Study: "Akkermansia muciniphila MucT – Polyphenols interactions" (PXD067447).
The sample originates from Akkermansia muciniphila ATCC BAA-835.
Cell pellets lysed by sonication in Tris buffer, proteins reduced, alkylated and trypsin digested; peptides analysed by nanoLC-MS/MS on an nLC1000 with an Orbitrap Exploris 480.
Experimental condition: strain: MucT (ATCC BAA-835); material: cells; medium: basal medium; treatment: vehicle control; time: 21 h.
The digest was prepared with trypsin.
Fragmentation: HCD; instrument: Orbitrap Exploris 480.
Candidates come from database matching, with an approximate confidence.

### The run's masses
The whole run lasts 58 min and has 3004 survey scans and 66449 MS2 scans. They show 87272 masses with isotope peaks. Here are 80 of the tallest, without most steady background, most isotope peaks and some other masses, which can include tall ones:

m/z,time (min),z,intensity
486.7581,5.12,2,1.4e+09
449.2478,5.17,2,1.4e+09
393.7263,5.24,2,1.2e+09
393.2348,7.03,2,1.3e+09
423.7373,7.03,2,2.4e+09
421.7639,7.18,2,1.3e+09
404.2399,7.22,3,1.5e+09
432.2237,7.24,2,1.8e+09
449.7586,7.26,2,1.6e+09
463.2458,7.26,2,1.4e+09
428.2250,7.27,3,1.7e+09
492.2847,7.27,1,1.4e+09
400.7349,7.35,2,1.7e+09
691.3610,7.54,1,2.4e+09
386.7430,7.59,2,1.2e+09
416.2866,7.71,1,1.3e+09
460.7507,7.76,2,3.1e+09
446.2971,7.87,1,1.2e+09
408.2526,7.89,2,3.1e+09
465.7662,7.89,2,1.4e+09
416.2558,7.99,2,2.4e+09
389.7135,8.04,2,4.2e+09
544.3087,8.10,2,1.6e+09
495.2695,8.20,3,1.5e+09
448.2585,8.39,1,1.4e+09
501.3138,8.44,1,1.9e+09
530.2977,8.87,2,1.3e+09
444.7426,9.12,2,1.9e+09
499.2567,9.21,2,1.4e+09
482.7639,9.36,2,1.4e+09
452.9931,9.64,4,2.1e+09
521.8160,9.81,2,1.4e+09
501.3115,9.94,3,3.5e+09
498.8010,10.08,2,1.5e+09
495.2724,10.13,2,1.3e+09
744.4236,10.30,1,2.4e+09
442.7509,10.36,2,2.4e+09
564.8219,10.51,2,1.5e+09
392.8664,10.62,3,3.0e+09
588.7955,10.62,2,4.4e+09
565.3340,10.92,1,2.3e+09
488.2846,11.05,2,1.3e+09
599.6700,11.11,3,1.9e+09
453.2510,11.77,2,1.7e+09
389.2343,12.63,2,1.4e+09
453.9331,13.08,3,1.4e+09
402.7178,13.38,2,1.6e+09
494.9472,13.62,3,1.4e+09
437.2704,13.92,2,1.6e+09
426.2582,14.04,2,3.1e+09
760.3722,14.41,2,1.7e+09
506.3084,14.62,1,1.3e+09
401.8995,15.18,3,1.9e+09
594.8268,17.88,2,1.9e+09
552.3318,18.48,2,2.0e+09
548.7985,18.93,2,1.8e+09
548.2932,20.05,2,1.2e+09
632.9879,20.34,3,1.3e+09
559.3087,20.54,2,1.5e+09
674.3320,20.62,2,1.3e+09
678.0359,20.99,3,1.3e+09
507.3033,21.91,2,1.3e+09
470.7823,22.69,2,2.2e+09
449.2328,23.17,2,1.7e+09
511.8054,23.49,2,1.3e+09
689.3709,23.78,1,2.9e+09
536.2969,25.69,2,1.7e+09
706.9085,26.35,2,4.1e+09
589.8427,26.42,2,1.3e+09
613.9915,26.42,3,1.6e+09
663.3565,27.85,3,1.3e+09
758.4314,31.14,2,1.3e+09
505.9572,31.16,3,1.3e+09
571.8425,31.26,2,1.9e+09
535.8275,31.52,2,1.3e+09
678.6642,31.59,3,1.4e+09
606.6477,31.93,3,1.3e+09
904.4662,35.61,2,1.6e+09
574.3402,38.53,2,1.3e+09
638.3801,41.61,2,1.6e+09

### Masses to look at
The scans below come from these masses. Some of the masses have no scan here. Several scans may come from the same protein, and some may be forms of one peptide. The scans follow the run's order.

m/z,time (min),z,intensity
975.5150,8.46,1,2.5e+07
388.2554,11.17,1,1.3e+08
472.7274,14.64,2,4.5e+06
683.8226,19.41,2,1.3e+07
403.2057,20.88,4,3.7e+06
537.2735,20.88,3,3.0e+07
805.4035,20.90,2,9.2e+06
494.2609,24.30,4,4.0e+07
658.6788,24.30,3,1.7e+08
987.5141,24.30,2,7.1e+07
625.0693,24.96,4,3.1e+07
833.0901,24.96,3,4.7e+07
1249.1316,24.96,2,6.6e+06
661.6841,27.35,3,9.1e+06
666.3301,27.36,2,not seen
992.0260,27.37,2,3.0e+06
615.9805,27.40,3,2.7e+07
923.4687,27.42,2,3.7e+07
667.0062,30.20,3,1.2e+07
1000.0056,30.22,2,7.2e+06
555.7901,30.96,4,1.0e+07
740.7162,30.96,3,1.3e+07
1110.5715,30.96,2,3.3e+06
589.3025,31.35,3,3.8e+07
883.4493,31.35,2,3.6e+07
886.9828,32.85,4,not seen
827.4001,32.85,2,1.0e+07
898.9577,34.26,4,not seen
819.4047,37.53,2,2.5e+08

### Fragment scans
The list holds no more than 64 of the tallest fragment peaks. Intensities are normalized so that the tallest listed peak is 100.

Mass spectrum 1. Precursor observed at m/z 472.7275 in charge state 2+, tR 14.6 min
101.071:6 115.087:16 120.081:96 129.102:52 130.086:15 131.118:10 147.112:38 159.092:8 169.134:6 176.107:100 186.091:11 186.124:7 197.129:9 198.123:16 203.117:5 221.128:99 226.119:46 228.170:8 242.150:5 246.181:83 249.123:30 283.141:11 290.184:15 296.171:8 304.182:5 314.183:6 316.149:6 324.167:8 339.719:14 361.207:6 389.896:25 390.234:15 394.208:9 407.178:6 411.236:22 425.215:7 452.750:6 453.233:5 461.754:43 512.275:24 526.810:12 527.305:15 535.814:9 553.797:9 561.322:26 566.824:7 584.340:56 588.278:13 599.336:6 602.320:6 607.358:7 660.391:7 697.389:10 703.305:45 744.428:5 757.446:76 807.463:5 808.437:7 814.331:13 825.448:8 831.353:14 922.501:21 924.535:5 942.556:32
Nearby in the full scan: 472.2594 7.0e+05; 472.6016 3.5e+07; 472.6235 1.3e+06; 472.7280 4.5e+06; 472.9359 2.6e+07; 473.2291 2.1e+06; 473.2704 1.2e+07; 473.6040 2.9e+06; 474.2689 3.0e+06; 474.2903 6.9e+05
Marked peaks: [(425.215, "y3 +SYR"), (588.278, "y4 +Y"), (703.305, "y5 +D"), (242.150, "b2 +LQ"), (814.331, "y6-NH3"), (407.178, "y6-H2O 2+"), (101.071, "Imm-Q")]
Potential peptides: {"LQDYSYR": 0.90}
Protein: Carbamoyl phosphate synthase large chain (carB, B2UPH5)
Another precursor seems to contribute: FTPQGKPVVTDVK (3+, m/z 472.60): y1 147.112, y2 246.181, b2 249.123, y3 361.207, y5 561.322, y6 660.391, y7 757.446, y9 942.556

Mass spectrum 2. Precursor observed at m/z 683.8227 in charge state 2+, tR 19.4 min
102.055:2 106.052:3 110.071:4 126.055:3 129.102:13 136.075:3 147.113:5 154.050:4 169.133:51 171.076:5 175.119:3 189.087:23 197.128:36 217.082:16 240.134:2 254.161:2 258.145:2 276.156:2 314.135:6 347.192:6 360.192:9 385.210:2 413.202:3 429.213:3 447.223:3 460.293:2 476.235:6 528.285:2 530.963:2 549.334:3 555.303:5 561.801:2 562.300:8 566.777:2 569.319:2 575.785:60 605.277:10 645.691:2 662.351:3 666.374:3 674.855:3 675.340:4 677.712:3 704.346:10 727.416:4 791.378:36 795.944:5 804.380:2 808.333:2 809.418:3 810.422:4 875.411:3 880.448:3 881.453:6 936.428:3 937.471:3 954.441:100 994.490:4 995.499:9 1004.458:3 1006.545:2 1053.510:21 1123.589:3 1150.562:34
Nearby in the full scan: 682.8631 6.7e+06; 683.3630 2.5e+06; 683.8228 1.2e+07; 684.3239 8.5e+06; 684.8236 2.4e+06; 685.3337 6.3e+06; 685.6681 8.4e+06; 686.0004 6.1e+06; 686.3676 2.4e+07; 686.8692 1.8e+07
Marked peaks: [(147.113, "y1 +K"), (276.156, "y2 +E"), (347.192, "y3 +A"), (476.235, "y4 +E"), (605.277, "y5 +E"), (704.346, "y6 +V"), (791.378, "y7 +S"), (954.441, "y8 +Y"), (1053.510, "y9 +V"), (1150.562, "y10 +P"), (575.785, "y10 2+"), (217.082, "b2 +SE"), (314.135, "b3 +P"), (413.202, "b4 +V"), (129.102, "y1-H2O"), (258.145, "y2-H2O"), (936.428, "y8-H2O"), (566.777, "y10-H2O 2+"), (189.087, "a2"), (385.210, "a4"), (169.133, "int. PV-CO"), (197.128, "int. PV"), (360.192, "int. PVY"), (447.223, "int. PVYS"), (675.340, "int. PVYSVE"), (102.055, "Imm-E"), (136.075, "Imm-Y")]
Potential peptides: {"SEPVYSVEEAEK": 0.99}
Protein: Carbamoyl phosphate synthase large chain (carB, B2UPH5)
Another precursor seems to contribute: IEKNAFSDVSVR (2+, m/z 682.86): y1 175.119, y6 662.351, y7 809.418, y8 880.448, y9 994.490

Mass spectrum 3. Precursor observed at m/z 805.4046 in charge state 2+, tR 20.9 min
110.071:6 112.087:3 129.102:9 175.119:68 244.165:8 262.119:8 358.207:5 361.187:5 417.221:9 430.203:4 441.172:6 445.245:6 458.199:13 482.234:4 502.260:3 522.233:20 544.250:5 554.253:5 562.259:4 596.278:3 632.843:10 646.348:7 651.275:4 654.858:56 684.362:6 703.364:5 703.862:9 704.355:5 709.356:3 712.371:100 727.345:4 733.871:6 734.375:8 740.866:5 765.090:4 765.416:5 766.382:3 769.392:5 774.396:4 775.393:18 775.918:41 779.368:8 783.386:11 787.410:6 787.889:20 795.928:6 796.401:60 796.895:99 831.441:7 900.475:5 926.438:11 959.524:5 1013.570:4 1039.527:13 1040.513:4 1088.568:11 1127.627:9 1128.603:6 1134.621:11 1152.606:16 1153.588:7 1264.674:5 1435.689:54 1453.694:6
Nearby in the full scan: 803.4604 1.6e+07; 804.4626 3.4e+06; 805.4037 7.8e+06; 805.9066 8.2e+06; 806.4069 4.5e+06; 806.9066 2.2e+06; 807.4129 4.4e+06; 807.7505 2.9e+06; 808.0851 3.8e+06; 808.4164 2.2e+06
Marked peaks: [(175.119, "y1 +R"), (522.233, "y4 +TMD"), (651.275, "y5 +E"), (779.368, "y6 +K"), (926.438, "y7 +F"), (1039.527, "y8 +I"), (1152.606, "y9 +I"), (654.858, "y10 2+ +R"), (712.371, "y11 2+ +D"), (458.199, "b4"), (684.362, "b6 +II"), (831.441, "b7 +F"), (959.524, "b8 +K"), (1088.568, "b9 +E"), (1435.689, "b12 +TMD"), (646.348, "y10-NH3 2+"), (703.364, "y11-H2O 2+"), (703.862, "y11-NH3 2+"), (441.172, "b4-NH3"), (554.253, "b5-NH3"), (430.203, "a4"), (796.401, "precursor-H2O 2+"), (796.895, "precursor-NH3 2+"), (112.087, "Imm-R-NH3")]
Potential peptides: {"GEDRIIFKETMDR": 0.99}
Protein: Carbamoyl phosphate synthase large chain (carB, B2UPH5)

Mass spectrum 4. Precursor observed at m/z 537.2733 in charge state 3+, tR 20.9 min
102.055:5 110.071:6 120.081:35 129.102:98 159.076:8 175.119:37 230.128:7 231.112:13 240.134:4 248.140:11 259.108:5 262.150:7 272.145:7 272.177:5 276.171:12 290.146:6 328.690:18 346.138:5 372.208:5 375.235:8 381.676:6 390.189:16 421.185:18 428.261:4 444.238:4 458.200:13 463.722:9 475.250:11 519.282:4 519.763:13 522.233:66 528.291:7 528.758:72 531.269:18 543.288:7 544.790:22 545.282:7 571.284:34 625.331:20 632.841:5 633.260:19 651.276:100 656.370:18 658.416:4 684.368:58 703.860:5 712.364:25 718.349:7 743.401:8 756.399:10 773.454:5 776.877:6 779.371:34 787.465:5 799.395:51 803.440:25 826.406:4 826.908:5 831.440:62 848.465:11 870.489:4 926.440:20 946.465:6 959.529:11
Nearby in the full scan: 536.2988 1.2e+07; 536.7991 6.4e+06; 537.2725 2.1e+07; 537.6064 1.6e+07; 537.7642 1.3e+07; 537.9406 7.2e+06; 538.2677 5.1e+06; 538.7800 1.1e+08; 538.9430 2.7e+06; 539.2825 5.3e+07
The same neutral mass as scan 3, in a different charge state and at about the same time. Recurring here: that scan's b6, b7, b8, y1, y4, y5, y6 and y7.
Marked peaks: [(175.119, "y1 +R"), (290.146, "y2 +D"), (421.185, "y3 +M"), (522.233, "y4 +T"), (651.276, "y5 +E"), (779.371, "y6 +K"), (390.189, "y6 2+"), (926.440, "y7 +F"), (463.722, "y7 2+"), (475.250, "y11 3+"), (458.200, "b4"), (571.284, "b5 +I"), (684.368, "b6 +I"), (831.440, "b7 +F"), (959.529, "b8 +K"), (544.790, "b9 2+ +E"), (718.349, "b12 2+ +TMD"), (633.260, "y5-H2O"), (381.676, "y6-NH3 2+"), (703.860, "y11-NH3 2+"), (159.076, "a2"), (543.288, "a5"), (656.370, "a6"), (803.440, "a7"), (531.269, "precursor-H2O 3+"), (276.171, "int. FK"), (102.055, "Imm-E"), (120.081, "Imm-F")]
Potential peptides: {"GEDRIIFKETMDR": 0.99}
Protein: Carbamoyl phosphate synthase large chain (carB, B2UPH5)

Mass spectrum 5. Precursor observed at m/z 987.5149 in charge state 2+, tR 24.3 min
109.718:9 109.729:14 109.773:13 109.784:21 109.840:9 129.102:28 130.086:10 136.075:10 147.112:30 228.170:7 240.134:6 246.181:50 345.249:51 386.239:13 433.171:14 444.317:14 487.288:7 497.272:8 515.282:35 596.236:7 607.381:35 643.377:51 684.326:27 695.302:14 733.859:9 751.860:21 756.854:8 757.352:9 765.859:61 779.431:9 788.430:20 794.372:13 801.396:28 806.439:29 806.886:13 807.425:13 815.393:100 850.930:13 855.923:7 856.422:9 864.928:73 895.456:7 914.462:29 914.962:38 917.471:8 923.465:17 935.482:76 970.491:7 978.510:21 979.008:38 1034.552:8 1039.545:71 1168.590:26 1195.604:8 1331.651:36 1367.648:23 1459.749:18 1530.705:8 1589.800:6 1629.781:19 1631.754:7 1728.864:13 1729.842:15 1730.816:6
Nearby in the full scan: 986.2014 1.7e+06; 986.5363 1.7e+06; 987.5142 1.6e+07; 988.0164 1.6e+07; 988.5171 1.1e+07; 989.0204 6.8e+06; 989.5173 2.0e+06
Marked peaks: [(147.112, "y1 +K"), (246.181, "y2 +V"), (345.249, "y3 +V"), (444.317, "y4 +V"), (607.381, "y5 +Y"), (779.431, "y7 +GD"), (1039.545, "y9 +PY"), (1168.590, "y10 +E"), (1331.651, "y11 +Y"), (1459.749, "y12 +K"), (923.465, "y16 2+"), (386.239, "b4"), (515.282, "b5 +E"), (643.377, "b6 +K"), (806.439, "b7 +Y"), (935.482, "b8 +E"), (1195.604, "b10 +PY"), (1367.648, "b12 +GD"), (684.326, "b12 2+"), (1530.705, "b13 +Y"), (765.859, "b13 2+"), (1629.781, "b14 +V"), (815.393, "b14 2+"), (864.928, "b15 2+ +V"), (914.462, "b16 2+ +V"), (129.102, "y1-H2O"), (130.086, "y1-NH3"), (228.170, "y2-H2O"), (497.272, "b5-H2O"), (788.430, "b7-H2O"), (917.471, "b8-H2O"), (756.854, "b13-H2O 2+"), (757.352, "b13-NH3 2+"), (806.886, "b14-NH3 2+"), (855.923, "b15-H2O 2+"), (487.288, "a5"), (978.510, "precursor-H2O 2+"), (979.008, "precursor-NH3 2+"), (433.171, "int. PYGD"), (596.236, "int. PYGDY"), (695.302, "int. PYGDYV"), (136.075, "Imm-Y"), (856.422, "b15-H2O 2+ isotope"), (914.962, "b16 2+ isotope")]
Potential peptides: {"KGSLEKYEPYGDYVVVK": 0.99}
Protein: Carbamoyl phosphate synthase large chain (carB, B2UPH5)

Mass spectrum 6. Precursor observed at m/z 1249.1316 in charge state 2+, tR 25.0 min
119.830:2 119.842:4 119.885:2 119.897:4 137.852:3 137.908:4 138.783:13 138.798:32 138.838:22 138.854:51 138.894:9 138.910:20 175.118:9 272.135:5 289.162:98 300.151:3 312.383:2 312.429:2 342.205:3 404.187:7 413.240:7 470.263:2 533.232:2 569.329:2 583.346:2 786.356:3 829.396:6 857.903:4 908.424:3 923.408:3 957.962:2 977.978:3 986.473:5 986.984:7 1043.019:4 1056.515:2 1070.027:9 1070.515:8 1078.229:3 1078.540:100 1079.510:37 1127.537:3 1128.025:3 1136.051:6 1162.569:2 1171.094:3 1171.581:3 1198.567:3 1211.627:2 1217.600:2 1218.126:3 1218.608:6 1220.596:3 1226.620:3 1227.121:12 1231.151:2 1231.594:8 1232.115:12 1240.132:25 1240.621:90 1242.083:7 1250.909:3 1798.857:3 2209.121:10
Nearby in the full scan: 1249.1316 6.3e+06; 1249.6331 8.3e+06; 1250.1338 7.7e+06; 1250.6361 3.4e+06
Marked peaks: [(175.118, "y1 +R"), (289.162, "y2 +N"), (404.187, "y3 +D"), (533.232, "y4 +E"), (829.396, "y14 2+"), (857.903, "y15 2+ +G"), (908.424, "y16 2+ +T"), (957.962, "y17 2+ +V"), (986.473, "y18 2+ +G"), (1043.019, "y19 2+ +I"), (1078.540, "y20 2+ +A"), (1136.051, "y21 2+ +D"), (342.205, "b3 +ILD"), (413.240, "b4 +A"), (583.346, "b6 +IG"), (2209.121, "b21"), (272.135, "y2-NH3"), (786.356, "y6-NH3"), (923.408, "y7-NH3"), (1070.027, "y20-NH3 2+"), (1127.537, "y21-NH3 2+"), (1240.132, "precursor-H2O 2+"), (1240.621, "precursor-NH3 2+")]
Potential peptides: {"ILDAIGVTGGTNVQFAHNREDNR": 0.99}
Protein: Carbamoyl phosphate synthase large chain (carB, B2UPH5)

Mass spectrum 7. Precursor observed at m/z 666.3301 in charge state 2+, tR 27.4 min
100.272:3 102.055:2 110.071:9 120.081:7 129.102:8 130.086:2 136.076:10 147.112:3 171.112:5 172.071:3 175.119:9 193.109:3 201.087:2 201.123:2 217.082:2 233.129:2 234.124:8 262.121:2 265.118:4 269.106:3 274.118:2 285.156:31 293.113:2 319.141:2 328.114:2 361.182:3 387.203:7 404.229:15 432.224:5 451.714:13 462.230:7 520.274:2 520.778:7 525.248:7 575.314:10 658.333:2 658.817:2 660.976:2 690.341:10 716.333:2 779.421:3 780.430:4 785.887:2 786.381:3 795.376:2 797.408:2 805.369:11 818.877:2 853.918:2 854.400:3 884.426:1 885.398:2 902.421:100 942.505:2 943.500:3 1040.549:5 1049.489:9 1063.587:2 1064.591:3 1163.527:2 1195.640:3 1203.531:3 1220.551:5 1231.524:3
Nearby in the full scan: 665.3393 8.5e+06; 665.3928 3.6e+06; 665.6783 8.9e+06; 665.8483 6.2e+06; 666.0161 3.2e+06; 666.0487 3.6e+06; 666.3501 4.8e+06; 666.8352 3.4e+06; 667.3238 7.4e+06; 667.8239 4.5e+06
Compared with scan 5, this peptide measures about 642.37 Da lighter. Shared peaks include scan 5's y1 and y7. Shifted by that mass: that scan's b8 to 293.113 (b2 here).
Marked peaks: [(147.112, "y1 +K"), (779.421, "y7"), (942.505, "y8 +Y"), (520.274, "y9 2+ +P"), (293.113, "b2 +YE"), (129.102, "y1-H2O"), (130.086, "y1-NH3"), (265.118, "a2"), (102.055, "Imm-E"), (136.076, "Imm-Y")]
Potential peptides: {"YEPYGDYVVVK": 0.90}
Protein: Carbamoyl phosphate synthase large chain (carB, B2UPH5)
Another precursor seems to contribute: LGNFPDDITADR (2+, m/z 667.32): b2 171.112, y1 175.119, b3 285.156, y3 361.182, b4 432.224, y4 462.230, y5 575.314, y6 690.341, y7 805.369, y8 902.421, y9 1049.489, y10 1163.527, y11 1220.551

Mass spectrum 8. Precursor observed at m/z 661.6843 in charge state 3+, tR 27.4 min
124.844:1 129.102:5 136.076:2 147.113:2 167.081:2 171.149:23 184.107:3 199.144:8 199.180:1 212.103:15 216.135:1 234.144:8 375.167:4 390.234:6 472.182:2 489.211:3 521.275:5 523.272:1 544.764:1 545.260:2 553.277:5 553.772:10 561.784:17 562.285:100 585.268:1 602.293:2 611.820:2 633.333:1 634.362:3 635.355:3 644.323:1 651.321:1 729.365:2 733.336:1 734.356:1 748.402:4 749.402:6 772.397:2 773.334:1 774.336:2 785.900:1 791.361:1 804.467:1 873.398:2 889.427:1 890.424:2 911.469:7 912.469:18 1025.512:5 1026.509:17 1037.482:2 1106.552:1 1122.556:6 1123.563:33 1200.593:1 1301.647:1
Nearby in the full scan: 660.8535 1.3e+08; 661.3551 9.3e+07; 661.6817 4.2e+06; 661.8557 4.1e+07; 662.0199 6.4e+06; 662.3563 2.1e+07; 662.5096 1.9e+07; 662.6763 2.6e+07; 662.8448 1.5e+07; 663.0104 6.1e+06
Relative to scan 6, this peptide measures about 514.22 Da lighter. Moved by the same mass, divided by the ion's charge: that scan's y16 2+ to 651.321 (y12 2+ here), y18 2+ to 729.365 (y14 2+ here), y19 2+ to 785.900 (y15 2+ here).
Marked peaks: [(644.323, "y5"), (772.397, "y6 +Q"), (1200.593, "y11"), (1301.647, "y12 +T"), (651.321, "y12 2+"), (729.365, "y14 2+ +GV"), (785.900, "y15 2+ +I"), (199.180, "a2")]
Potential peptides: {"ILDAIGVTGGTNVQFAHNR": 0.90}
Protein: Carbamoyl phosphate synthase large chain (carB, B2UPH5)
Another precursor seems to contribute: VVPNYNLMGVSK (2+, m/z 660.85): y1 147.113, b2 199.144, y2 234.144, y4 390.234, y5 521.275, y6 634.362, y7 748.402, y8 911.469, y9 1025.512, y10 1122.556

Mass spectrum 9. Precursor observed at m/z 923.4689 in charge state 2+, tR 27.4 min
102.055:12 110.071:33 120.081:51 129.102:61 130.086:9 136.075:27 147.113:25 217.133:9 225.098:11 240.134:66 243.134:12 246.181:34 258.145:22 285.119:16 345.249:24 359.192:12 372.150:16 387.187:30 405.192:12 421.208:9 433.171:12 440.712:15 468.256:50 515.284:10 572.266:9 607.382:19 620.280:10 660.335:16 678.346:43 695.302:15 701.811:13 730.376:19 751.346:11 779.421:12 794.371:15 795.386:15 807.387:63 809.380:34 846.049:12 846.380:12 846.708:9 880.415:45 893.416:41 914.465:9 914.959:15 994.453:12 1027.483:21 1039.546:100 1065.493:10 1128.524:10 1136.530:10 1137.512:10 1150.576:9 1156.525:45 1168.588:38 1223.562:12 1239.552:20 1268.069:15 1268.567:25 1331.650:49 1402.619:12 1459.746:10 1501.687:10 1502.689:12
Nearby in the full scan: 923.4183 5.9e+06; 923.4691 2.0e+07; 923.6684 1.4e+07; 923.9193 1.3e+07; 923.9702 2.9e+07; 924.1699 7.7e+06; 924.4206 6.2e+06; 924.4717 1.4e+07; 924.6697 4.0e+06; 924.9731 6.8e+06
Compared with scan 5, this peptide measures about 128.09 Da lighter. The peaks in common include scan 5's y1, y2, y3, y5, y9, y10, y11 and y12. Moved by the same mass: scan 5's b4 to 258.145 (b3 here), b5 to 387.187 (b4 here), b6 to 515.284 (b5 here), b7 to 678.346 (b6 here), b8 to 807.387 (b7 here).
Marked peaks: [(147.113, "y1 +K"), (246.181, "y2 +V"), (345.249, "y3 +V"), (607.382, "y5 +YV"), (1039.546, "y9"), (1168.588, "y10 +E"), (1331.650, "y11 +Y"), (1459.746, "y12 +K"), (730.376, "y12 2+"), (258.145, "b3 +GSL"), (387.187, "b4 +E"), (515.284, "b5 +K"), (678.346, "b6 +Y"), (807.387, "b7 +E"), (1239.552, "b11"), (620.280, "b11 2+"), (1402.619, "b12 +Y"), (701.811, "b12 2+"), (1501.687, "b13 +V"), (751.346, "b13 2+"), (129.102, "y1-H2O"), (130.086, "y1-NH3"), (1150.576, "y10-H2O"), (240.134, "b3-H2O"), (660.335, "b6-H2O"), (359.192, "a4"), (914.465, "precursor-H2O 2+"), (914.959, "precursor-NH3 2+"), (243.134, "int. LE"), (421.208, "int. EKY"), (433.171, "int. PYGD"), (695.302, "int. PYGDYV"), (102.055, "Imm-E"), (136.075, "Imm-Y"), (1502.689, "b13 isotope")]
Potential peptides: {"GSLEKYEPYGDYVVVK": 0.99}
Protein: Carbamoyl phosphate synthase large chain (carB, B2UPH5)
Another precursor seems to contribute: RPVDPEDAFEPFGWEKNNDSHSAATPSHSISHE (4+, m/z 923.42): y2 285.119, y3 372.150, b4 468.256, y5 572.266, b7 809.380, b8 880.415, y8 893.416, y9 994.453, b9 1027.483, y10 1065.493, y11 1136.530, b10 1156.525, y12 1223.562

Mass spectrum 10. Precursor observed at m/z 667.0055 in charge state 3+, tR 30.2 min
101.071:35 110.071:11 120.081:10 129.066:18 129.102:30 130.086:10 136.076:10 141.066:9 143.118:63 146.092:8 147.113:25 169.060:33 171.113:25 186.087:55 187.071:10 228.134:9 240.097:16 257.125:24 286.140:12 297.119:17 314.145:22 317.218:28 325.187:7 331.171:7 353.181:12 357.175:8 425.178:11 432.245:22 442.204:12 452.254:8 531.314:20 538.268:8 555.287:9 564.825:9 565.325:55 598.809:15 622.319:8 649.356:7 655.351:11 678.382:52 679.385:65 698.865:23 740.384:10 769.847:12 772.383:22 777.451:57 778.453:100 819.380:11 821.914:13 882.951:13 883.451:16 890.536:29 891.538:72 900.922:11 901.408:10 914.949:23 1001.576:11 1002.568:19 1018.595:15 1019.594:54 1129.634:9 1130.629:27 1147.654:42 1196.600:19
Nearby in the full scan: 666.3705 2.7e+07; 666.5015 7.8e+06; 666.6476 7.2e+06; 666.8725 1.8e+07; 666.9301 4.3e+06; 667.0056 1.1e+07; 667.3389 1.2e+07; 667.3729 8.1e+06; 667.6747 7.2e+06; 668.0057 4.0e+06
Marked peaks: [(147.113, "y1 +K"), (622.319, "y5"), (1196.600, "y10"), (598.809, "y10 2+"), (655.351, "y11 2+ +I"), (698.865, "y12 2+ +S"), (772.383, "y13 2+ +M[+15.9949]"), (821.914, "y14 2+ +V"), (914.949, "y16 2+ +GE"), (171.113, "b2 +AV"), (228.134, "b3 +G"), (357.175, "b4 +E"), (129.102, "y1-H2O"), (130.086, "y1-NH3"), (740.384, "y13-CH4SO 2+"), (882.951, "y16-CH4SO 2+"), (143.118, "a2"), (101.071, "Imm-Q"), (120.081, "Imm-F"), (883.451, "y16-CH4SO 2+ isotope")]
Potential peptides: {"AVGEVM[+15.9949]SIGQNFKEAFQK": 0.99}
Protein: Carbamoyl phosphate synthase large chain (carB, B2UPH5)
Another precursor seems to contribute: GQQQIVFVDGLK (2+, m/z 666.37): b2 186.087, b3 314.145, y3 317.218, y4 432.245, b4 442.204, y5 531.314, b5 555.287, y6 678.382, y7 777.451, y8 890.536, y9 1018.595

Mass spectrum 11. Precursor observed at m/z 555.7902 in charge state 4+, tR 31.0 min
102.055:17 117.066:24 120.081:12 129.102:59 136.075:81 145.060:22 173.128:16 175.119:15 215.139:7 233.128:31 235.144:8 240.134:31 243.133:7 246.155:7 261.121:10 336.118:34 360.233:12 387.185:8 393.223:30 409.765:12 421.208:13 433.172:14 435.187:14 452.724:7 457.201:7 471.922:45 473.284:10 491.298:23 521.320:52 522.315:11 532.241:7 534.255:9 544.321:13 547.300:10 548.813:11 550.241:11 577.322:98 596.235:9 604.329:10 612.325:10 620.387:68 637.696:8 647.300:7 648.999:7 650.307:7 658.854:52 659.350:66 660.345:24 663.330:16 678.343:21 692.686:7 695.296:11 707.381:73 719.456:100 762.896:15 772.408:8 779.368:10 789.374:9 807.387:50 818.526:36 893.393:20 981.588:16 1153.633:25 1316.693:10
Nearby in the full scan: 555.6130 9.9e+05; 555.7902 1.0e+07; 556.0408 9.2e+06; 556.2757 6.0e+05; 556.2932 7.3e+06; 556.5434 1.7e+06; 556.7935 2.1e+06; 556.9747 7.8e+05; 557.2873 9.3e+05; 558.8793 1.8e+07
Relative to scan 9, this peptide measures about 374.21 Da heavier. Recurring here: that scan's b4, b6 and b7. Moved by the same mass: that scan's y1 to 521.320 (y4 here), y2 to 620.387 (y5 here), y3 to 719.456 (y6 here), y5 to 981.588 (y8 here).
Marked peaks: [(175.119, "y1 +R"), (246.155, "y2 +A"), (393.223, "y3 +F"), (521.320, "y4 +K"), (620.387, "y5 +V"), (719.456, "y6 +V"), (360.233, "y6 2+"), (818.526, "y7 +V"), (409.765, "y7 2+"), (981.588, "y8 +Y"), (491.298, "y8 2+"), (548.813, "y9 2+ +D"), (1153.633, "y10 +G"), (577.322, "y10 2+"), (1316.693, "y11 +Y"), (658.854, "y11 2+"), (707.381, "y12 2+ +P"), (471.922, "y12 3+"), (145.060, "b2 +GS"), (387.185, "b4 +LE"), (678.343, "b6 +KY"), (807.387, "b7 +E"), (452.724, "b8 2+ +P"), (534.255, "b9 2+ +Y"), (762.896, "y13-H2O 2+"), (240.134, "b3-H2O"), (789.374, "b7-H2O"), (117.066, "a2"), (215.139, "int. LE-CO"), (233.128, "int. PY-CO"), (243.133, "int. LE"), (261.121, "int. PY"), (336.118, "int. YGD"), (421.208, "int. EKY"), (433.172, "int. PYGD"), (435.187, "int. GDYV"), (596.235, "int. PYGDY"), (102.055, "Imm-E"), (120.081, "Imm-F"), (136.075, "Imm-Y"), (659.350, "y11 2+ isotope")]
Potential peptides: {"GSLEKYEPYGDYVVVKFAR": 0.99}
Protein: Carbamoyl phosphate synthase large chain (carB, B2UPH5)

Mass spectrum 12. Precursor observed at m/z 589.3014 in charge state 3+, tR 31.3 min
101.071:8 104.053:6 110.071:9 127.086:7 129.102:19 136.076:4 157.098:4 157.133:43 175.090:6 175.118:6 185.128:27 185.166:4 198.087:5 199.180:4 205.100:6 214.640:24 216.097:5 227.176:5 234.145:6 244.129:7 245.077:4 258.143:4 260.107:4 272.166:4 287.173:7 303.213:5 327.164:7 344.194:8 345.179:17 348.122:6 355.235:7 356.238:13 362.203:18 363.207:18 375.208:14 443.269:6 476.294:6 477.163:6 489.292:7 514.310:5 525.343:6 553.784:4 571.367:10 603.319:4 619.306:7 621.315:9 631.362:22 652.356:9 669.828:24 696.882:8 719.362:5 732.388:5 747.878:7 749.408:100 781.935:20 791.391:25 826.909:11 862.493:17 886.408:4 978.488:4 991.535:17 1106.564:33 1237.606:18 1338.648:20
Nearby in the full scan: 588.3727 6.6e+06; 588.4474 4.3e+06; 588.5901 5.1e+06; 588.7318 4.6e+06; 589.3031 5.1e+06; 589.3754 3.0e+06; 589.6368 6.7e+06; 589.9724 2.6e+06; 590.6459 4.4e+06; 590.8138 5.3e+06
Marked peaks: [(303.213, "y2 +RK"), (489.292, "y3 +W"), (652.356, "y4 +Y"), (749.408, "y5 +P"), (375.208, "y5 2+"), (862.493, "y6 +L"), (991.535, "y7 +E"), (1106.564, "y8 +D"), (553.784, "y8 2+"), (1237.606, "y9 +M"), (619.306, "y9 2+"), (1338.648, "y10 +T"), (669.828, "y10 2+"), (719.362, "y11 2+ +V"), (747.878, "y12 2+ +G"), (791.391, "y13 2+ +S"), (826.909, "y14 2+ +A"), (185.128, "b2 +LA"), (129.102, "y1-H2O"), (732.388, "y5-NH3"), (157.133, "a2"), (157.098, "int. GV"), (198.087, "int. ASG-H2O"), (216.097, "int. ASG"), (244.129, "int. SGV"), (245.077, "int. DE"), (258.143, "int. GVT"), (345.179, "int. SGVT"), (348.122, "int. TMD"), (477.163, "int. TMDE"), (104.053, "Imm-M"), (136.076, "Imm-Y")]
Potential peptides: {"LASGVTMDELPYWRK": 0.99}
Protein: Carbamoyl phosphate synthase large chain (carB, B2UPH5)

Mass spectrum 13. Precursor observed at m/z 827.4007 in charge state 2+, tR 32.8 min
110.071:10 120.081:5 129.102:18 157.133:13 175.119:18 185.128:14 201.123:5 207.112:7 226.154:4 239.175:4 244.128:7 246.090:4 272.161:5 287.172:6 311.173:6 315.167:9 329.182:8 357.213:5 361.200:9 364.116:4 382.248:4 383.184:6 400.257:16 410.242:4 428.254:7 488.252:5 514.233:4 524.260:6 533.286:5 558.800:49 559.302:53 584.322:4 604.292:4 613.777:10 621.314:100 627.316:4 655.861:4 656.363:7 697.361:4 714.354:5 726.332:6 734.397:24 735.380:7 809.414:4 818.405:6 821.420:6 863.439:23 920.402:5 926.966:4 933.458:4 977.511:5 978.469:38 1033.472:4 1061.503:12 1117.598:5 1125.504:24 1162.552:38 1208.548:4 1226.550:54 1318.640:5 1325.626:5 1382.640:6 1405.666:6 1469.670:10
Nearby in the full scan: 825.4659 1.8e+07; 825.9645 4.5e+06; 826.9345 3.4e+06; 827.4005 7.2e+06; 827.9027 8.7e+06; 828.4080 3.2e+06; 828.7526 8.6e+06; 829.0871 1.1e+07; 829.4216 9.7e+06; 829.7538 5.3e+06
Relative to scan 12, this peptide measures about 112.10 Da lighter. The peaks in common include that scan's b2. Shifted by that mass, divided by the ion's charge: scan 12's y9 to 1125.504 (y8 here), y10 to 1226.550 (y9 here), y10 2+ to 613.777 (y9 2+ here).
Marked peaks: [(175.119, "y1 +R"), (361.200, "y2 +W"), (524.260, "y3 +Y"), (621.314, "y4 +P"), (734.397, "y5 +L"), (863.439, "y6 +E"), (978.469, "y7 +D"), (1125.504, "y8 +M[+15.9949]"), (1226.550, "y9 +T"), (613.777, "y9 2+"), (1325.626, "y10 +V"), (1382.640, "y11 +G"), (1469.670, "y12 +S"), (185.128, "b2 +LA"), (272.161, "b3 +S"), (329.182, "b4 +G"), (428.254, "b5 +V"), (920.402, "b9"), (604.292, "y4-NH3"), (1061.503, "y8-CH4SO"), (1162.552, "y9-CH4SO"), (1208.548, "y9-H2O"), (1318.640, "y11-CH4SO"), (1405.666, "y12-CH4SO"), (726.332, "y12-H2O 2+"), (311.173, "b4-H2O"), (410.242, "b5-H2O"), (157.133, "a2"), (400.257, "a5"), (201.123, "int. VT"), (244.128, "int. SGV"), (315.167, "int. ASGV"), (364.116, "int. TM[+15.9949]D")]
Potential peptides: {"LASGVTM[+15.9949]DELPYWR": 0.99}
Protein: Carbamoyl phosphate synthase large chain (carB, B2UPH5)

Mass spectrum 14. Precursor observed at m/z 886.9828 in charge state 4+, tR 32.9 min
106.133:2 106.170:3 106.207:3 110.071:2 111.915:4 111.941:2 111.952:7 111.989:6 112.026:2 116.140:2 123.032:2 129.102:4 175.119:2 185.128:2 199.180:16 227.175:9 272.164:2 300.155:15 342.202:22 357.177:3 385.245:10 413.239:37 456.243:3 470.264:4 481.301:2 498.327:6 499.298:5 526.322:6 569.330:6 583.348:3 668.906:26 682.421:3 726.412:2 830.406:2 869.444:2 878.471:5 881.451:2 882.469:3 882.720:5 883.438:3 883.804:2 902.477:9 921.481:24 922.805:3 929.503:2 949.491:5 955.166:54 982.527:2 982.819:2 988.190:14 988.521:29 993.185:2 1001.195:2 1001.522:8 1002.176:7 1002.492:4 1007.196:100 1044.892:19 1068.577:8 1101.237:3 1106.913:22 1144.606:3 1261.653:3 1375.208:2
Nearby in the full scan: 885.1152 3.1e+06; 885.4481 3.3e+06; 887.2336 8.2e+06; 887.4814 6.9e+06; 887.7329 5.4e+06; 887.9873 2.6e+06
Compared with scan 6, this peptide measures about 1047.65 Da heavier. Shared peaks include scan 6's b3, b4, b6 and y1.
Marked peaks: [(175.119, "y1 +R"), (499.298, "y4 +INP"), (668.906, "y11 2+"), (726.412, "y12 2+ +D"), (921.481, "y24 3+"), (955.166, "y25 3+ +T"), (988.190, "y26 3+ +V"), (1007.196, "y27 3+ +G"), (1044.892, "y28 3+ +I"), (1068.577, "y29 3+ +A"), (1106.913, "y30 3+ +D"), (1144.606, "y31 3+ +L"), (227.175, "b2 +IL"), (342.202, "b3 +D"), (413.239, "b4 +A"), (526.322, "b5 +I"), (583.348, "b6 +G"), (902.477, "b25 3+"), (199.180, "a2"), (385.245, "a4"), (498.327, "a5"), (882.469, "precursor-H2O 4+"), (882.720, "precursor-NH3 4+"), (185.128, "int. AI"), (300.155, "int. LDA"), (357.177, "int. EIN"), (470.264, "int. IEIN"), (110.071, "Imm-H"), (988.521, "y26 3+ isotope")]
Potential peptides: {"ILDAIGVTGGTNVQFAHNREDNRIIVIEINPR": 0.90}
Protein: Carbamoyl phosphate synthase large chain (carB, B2UPH5)

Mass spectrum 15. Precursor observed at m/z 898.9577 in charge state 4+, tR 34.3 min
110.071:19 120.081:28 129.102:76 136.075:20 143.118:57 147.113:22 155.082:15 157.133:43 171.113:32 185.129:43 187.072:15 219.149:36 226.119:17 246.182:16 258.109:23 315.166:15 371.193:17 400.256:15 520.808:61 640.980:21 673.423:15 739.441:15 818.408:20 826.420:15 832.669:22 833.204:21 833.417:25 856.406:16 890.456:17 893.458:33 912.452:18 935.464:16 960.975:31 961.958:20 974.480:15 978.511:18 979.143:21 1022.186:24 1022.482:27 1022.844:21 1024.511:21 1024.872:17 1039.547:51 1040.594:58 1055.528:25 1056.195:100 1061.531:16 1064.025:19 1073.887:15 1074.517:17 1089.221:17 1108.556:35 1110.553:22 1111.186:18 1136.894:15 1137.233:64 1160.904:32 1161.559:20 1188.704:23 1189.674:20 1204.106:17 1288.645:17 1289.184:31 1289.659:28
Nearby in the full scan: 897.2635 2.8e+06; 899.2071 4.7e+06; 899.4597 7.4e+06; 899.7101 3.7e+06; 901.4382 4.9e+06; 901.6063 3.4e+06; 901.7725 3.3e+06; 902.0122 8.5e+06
Against scan 5, this peptide measures about 1618.79 Da heavier. The peaks in common include scan 5's y1, y2 and y9.
Marked peaks: [(147.113, "y1 +K"), (246.182, "y2 +V"), (1039.547, "y9"), (1288.645, "y21 2+"), (978.511, "y24 3+ +DEL"), (1022.186, "y25 3+ +M"), (1136.894, "y29 3+"), (185.129, "b2 +LA"), (129.102, "y1-H2O"), (1204.106, "b21-H2O 2+"), (157.133, "a2"), (136.075, "Imm-Y")]
Potential peptides: {"LASGVTMDELPYWRKGSLEKYEPYGDYVVVK": 0.60, "another sequence or form": 0.40}
Protein: Carbamoyl phosphate synthase large chain (carB, B2UPH5), if the peptide is right

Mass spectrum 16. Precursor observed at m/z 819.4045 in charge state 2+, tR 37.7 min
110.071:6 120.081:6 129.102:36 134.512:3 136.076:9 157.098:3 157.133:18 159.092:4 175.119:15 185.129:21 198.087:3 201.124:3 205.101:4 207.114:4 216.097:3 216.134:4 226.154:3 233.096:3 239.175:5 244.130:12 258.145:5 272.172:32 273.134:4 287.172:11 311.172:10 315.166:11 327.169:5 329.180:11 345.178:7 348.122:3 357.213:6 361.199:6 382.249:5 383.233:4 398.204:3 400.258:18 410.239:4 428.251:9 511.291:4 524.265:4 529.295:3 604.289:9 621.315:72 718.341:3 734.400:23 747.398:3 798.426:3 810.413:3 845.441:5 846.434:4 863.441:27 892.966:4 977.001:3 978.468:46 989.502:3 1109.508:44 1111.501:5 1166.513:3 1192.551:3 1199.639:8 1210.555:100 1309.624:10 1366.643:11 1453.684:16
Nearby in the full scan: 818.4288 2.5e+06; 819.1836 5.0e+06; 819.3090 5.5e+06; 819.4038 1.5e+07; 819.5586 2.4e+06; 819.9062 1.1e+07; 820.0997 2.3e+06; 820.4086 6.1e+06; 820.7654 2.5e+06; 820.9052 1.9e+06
Relative to scan 13, this peptide measures about 15.99 Da lighter. Recurring here: scan 13's b5, y1, y2, y3, y4, y5, y6 and y7. Shifted by that mass: that scan's y8 to 1109.508, y9 to 1210.555, y10 to 1309.624, y11 to 1366.643, y12 to 1453.684.
Marked peaks: [(175.119, "y1 +R"), (361.199, "y2 +W"), (524.265, "y3 +Y"), (621.315, "y4 +P"), (734.400, "y5 +L"), (863.441, "y6 +E"), (978.468, "y7 +D"), (1109.508, "y8 +M"), (1210.555, "y9 +T"), (1309.624, "y10 +V"), (1366.643, "y11 +G"), (1453.684, "y12 +S"), (185.129, "b2 +LA"), (329.180, "b4 +SG"), (428.251, "b5 +V"), (529.295, "b6 +T"), (604.289, "y4-NH3"), (1192.551, "y9-H2O"), (718.341, "y12-H2O 2+"), (311.172, "b4-H2O"), (410.239, "b5-H2O"), (511.291, "b6-H2O"), (157.133, "a2"), (400.258, "a5"), (129.102, "int. GV-CO"), (157.098, "int. GV"), (198.087, "int. ASG-H2O"), (201.124, "int. VT"), (205.101, "int. TM-CO"), (216.097, "int. ASG"), (233.096, "int. TM"), (244.130, "int. SGV"), (258.145, "int. GVT"), (315.166, "int. ASGV"), (345.178, "int. SGVT"), (348.122, "int. TMD"), (136.076, "Imm-Y"), (159.092, "Imm-W")]
Potential peptides: {"LASGVTMDELPYWR": 0.99}
Protein: Carbamoyl phosphate synthase large chain (carB, B2UPH5)

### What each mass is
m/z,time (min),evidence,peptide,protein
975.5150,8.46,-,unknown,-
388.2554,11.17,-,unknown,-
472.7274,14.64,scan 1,LQDYSYR,carB
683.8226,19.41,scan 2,SEPVYSVEEAEK,carB
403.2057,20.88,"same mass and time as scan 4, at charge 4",GEDRIIFKETMDR,carB
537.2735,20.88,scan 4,GEDRIIFKETMDR,carB
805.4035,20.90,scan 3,GEDRIIFKETMDR,carB
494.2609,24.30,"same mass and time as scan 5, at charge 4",KGSLEKYEPYGDYVVVK,carB
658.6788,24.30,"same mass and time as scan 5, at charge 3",KGSLEKYEPYGDYVVVK,carB
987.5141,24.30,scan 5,KGSLEKYEPYGDYVVVK,carB
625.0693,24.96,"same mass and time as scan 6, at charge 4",ILDAIGVTGGTNVQFAHNREDNR,carB
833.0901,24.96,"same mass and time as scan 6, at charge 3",ILDAIGVTGGTNVQFAHNREDNR,carB
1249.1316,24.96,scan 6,ILDAIGVTGGTNVQFAHNREDNR,carB
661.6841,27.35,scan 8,ILDAIGVTGGTNVQFAHNR,carB
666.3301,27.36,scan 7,YEPYGDYVVVK,carB
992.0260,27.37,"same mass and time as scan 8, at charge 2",ILDAIGVTGGTNVQFAHNR,carB
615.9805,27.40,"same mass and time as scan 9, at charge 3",GSLEKYEPYGDYVVVK,carB
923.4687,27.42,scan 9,GSLEKYEPYGDYVVVK,carB
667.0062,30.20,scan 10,AVGEVM[+15.9949]SIGQNFKEAFQK,carB
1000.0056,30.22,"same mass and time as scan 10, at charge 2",AVGEVM[+15.9949]SIGQNFKEAFQK,carB
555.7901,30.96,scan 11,GSLEKYEPYGDYVVVKFAR,carB
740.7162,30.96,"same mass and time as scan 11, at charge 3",GSLEKYEPYGDYVVVKFAR,carB
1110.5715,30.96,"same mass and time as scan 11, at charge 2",GSLEKYEPYGDYVVVKFAR,carB
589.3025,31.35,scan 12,LASGVTMDELPYWRK,carB
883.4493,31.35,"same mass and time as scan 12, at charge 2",LASGVTMDELPYWRK,carB
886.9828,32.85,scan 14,ILDAIGVTGGTNVQFAHNREDNRIIVIEINPR,carB
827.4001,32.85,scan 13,LASGVTM[+15.9949]DELPYWR,carB
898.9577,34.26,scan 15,LASGVTMDELPYWRKGSLEKYEPYGDYVVVK (uncertain),"carB, if the peptide is right"
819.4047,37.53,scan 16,LASGVTMDELPYWR,carB

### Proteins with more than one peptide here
- Scans 1, 2, 3, 4, 5, 6, 7, 8, 9, 10, 11, 12, 13, 14 and 16: 13 peptides of Carbamoyl phosphate synthase large chain (carB, B2UPH5). These scans cover residues 126-138, 146-157, 264-302, 325-358 and 377-394 of its 1064 residues. Scan 15 may belong here too.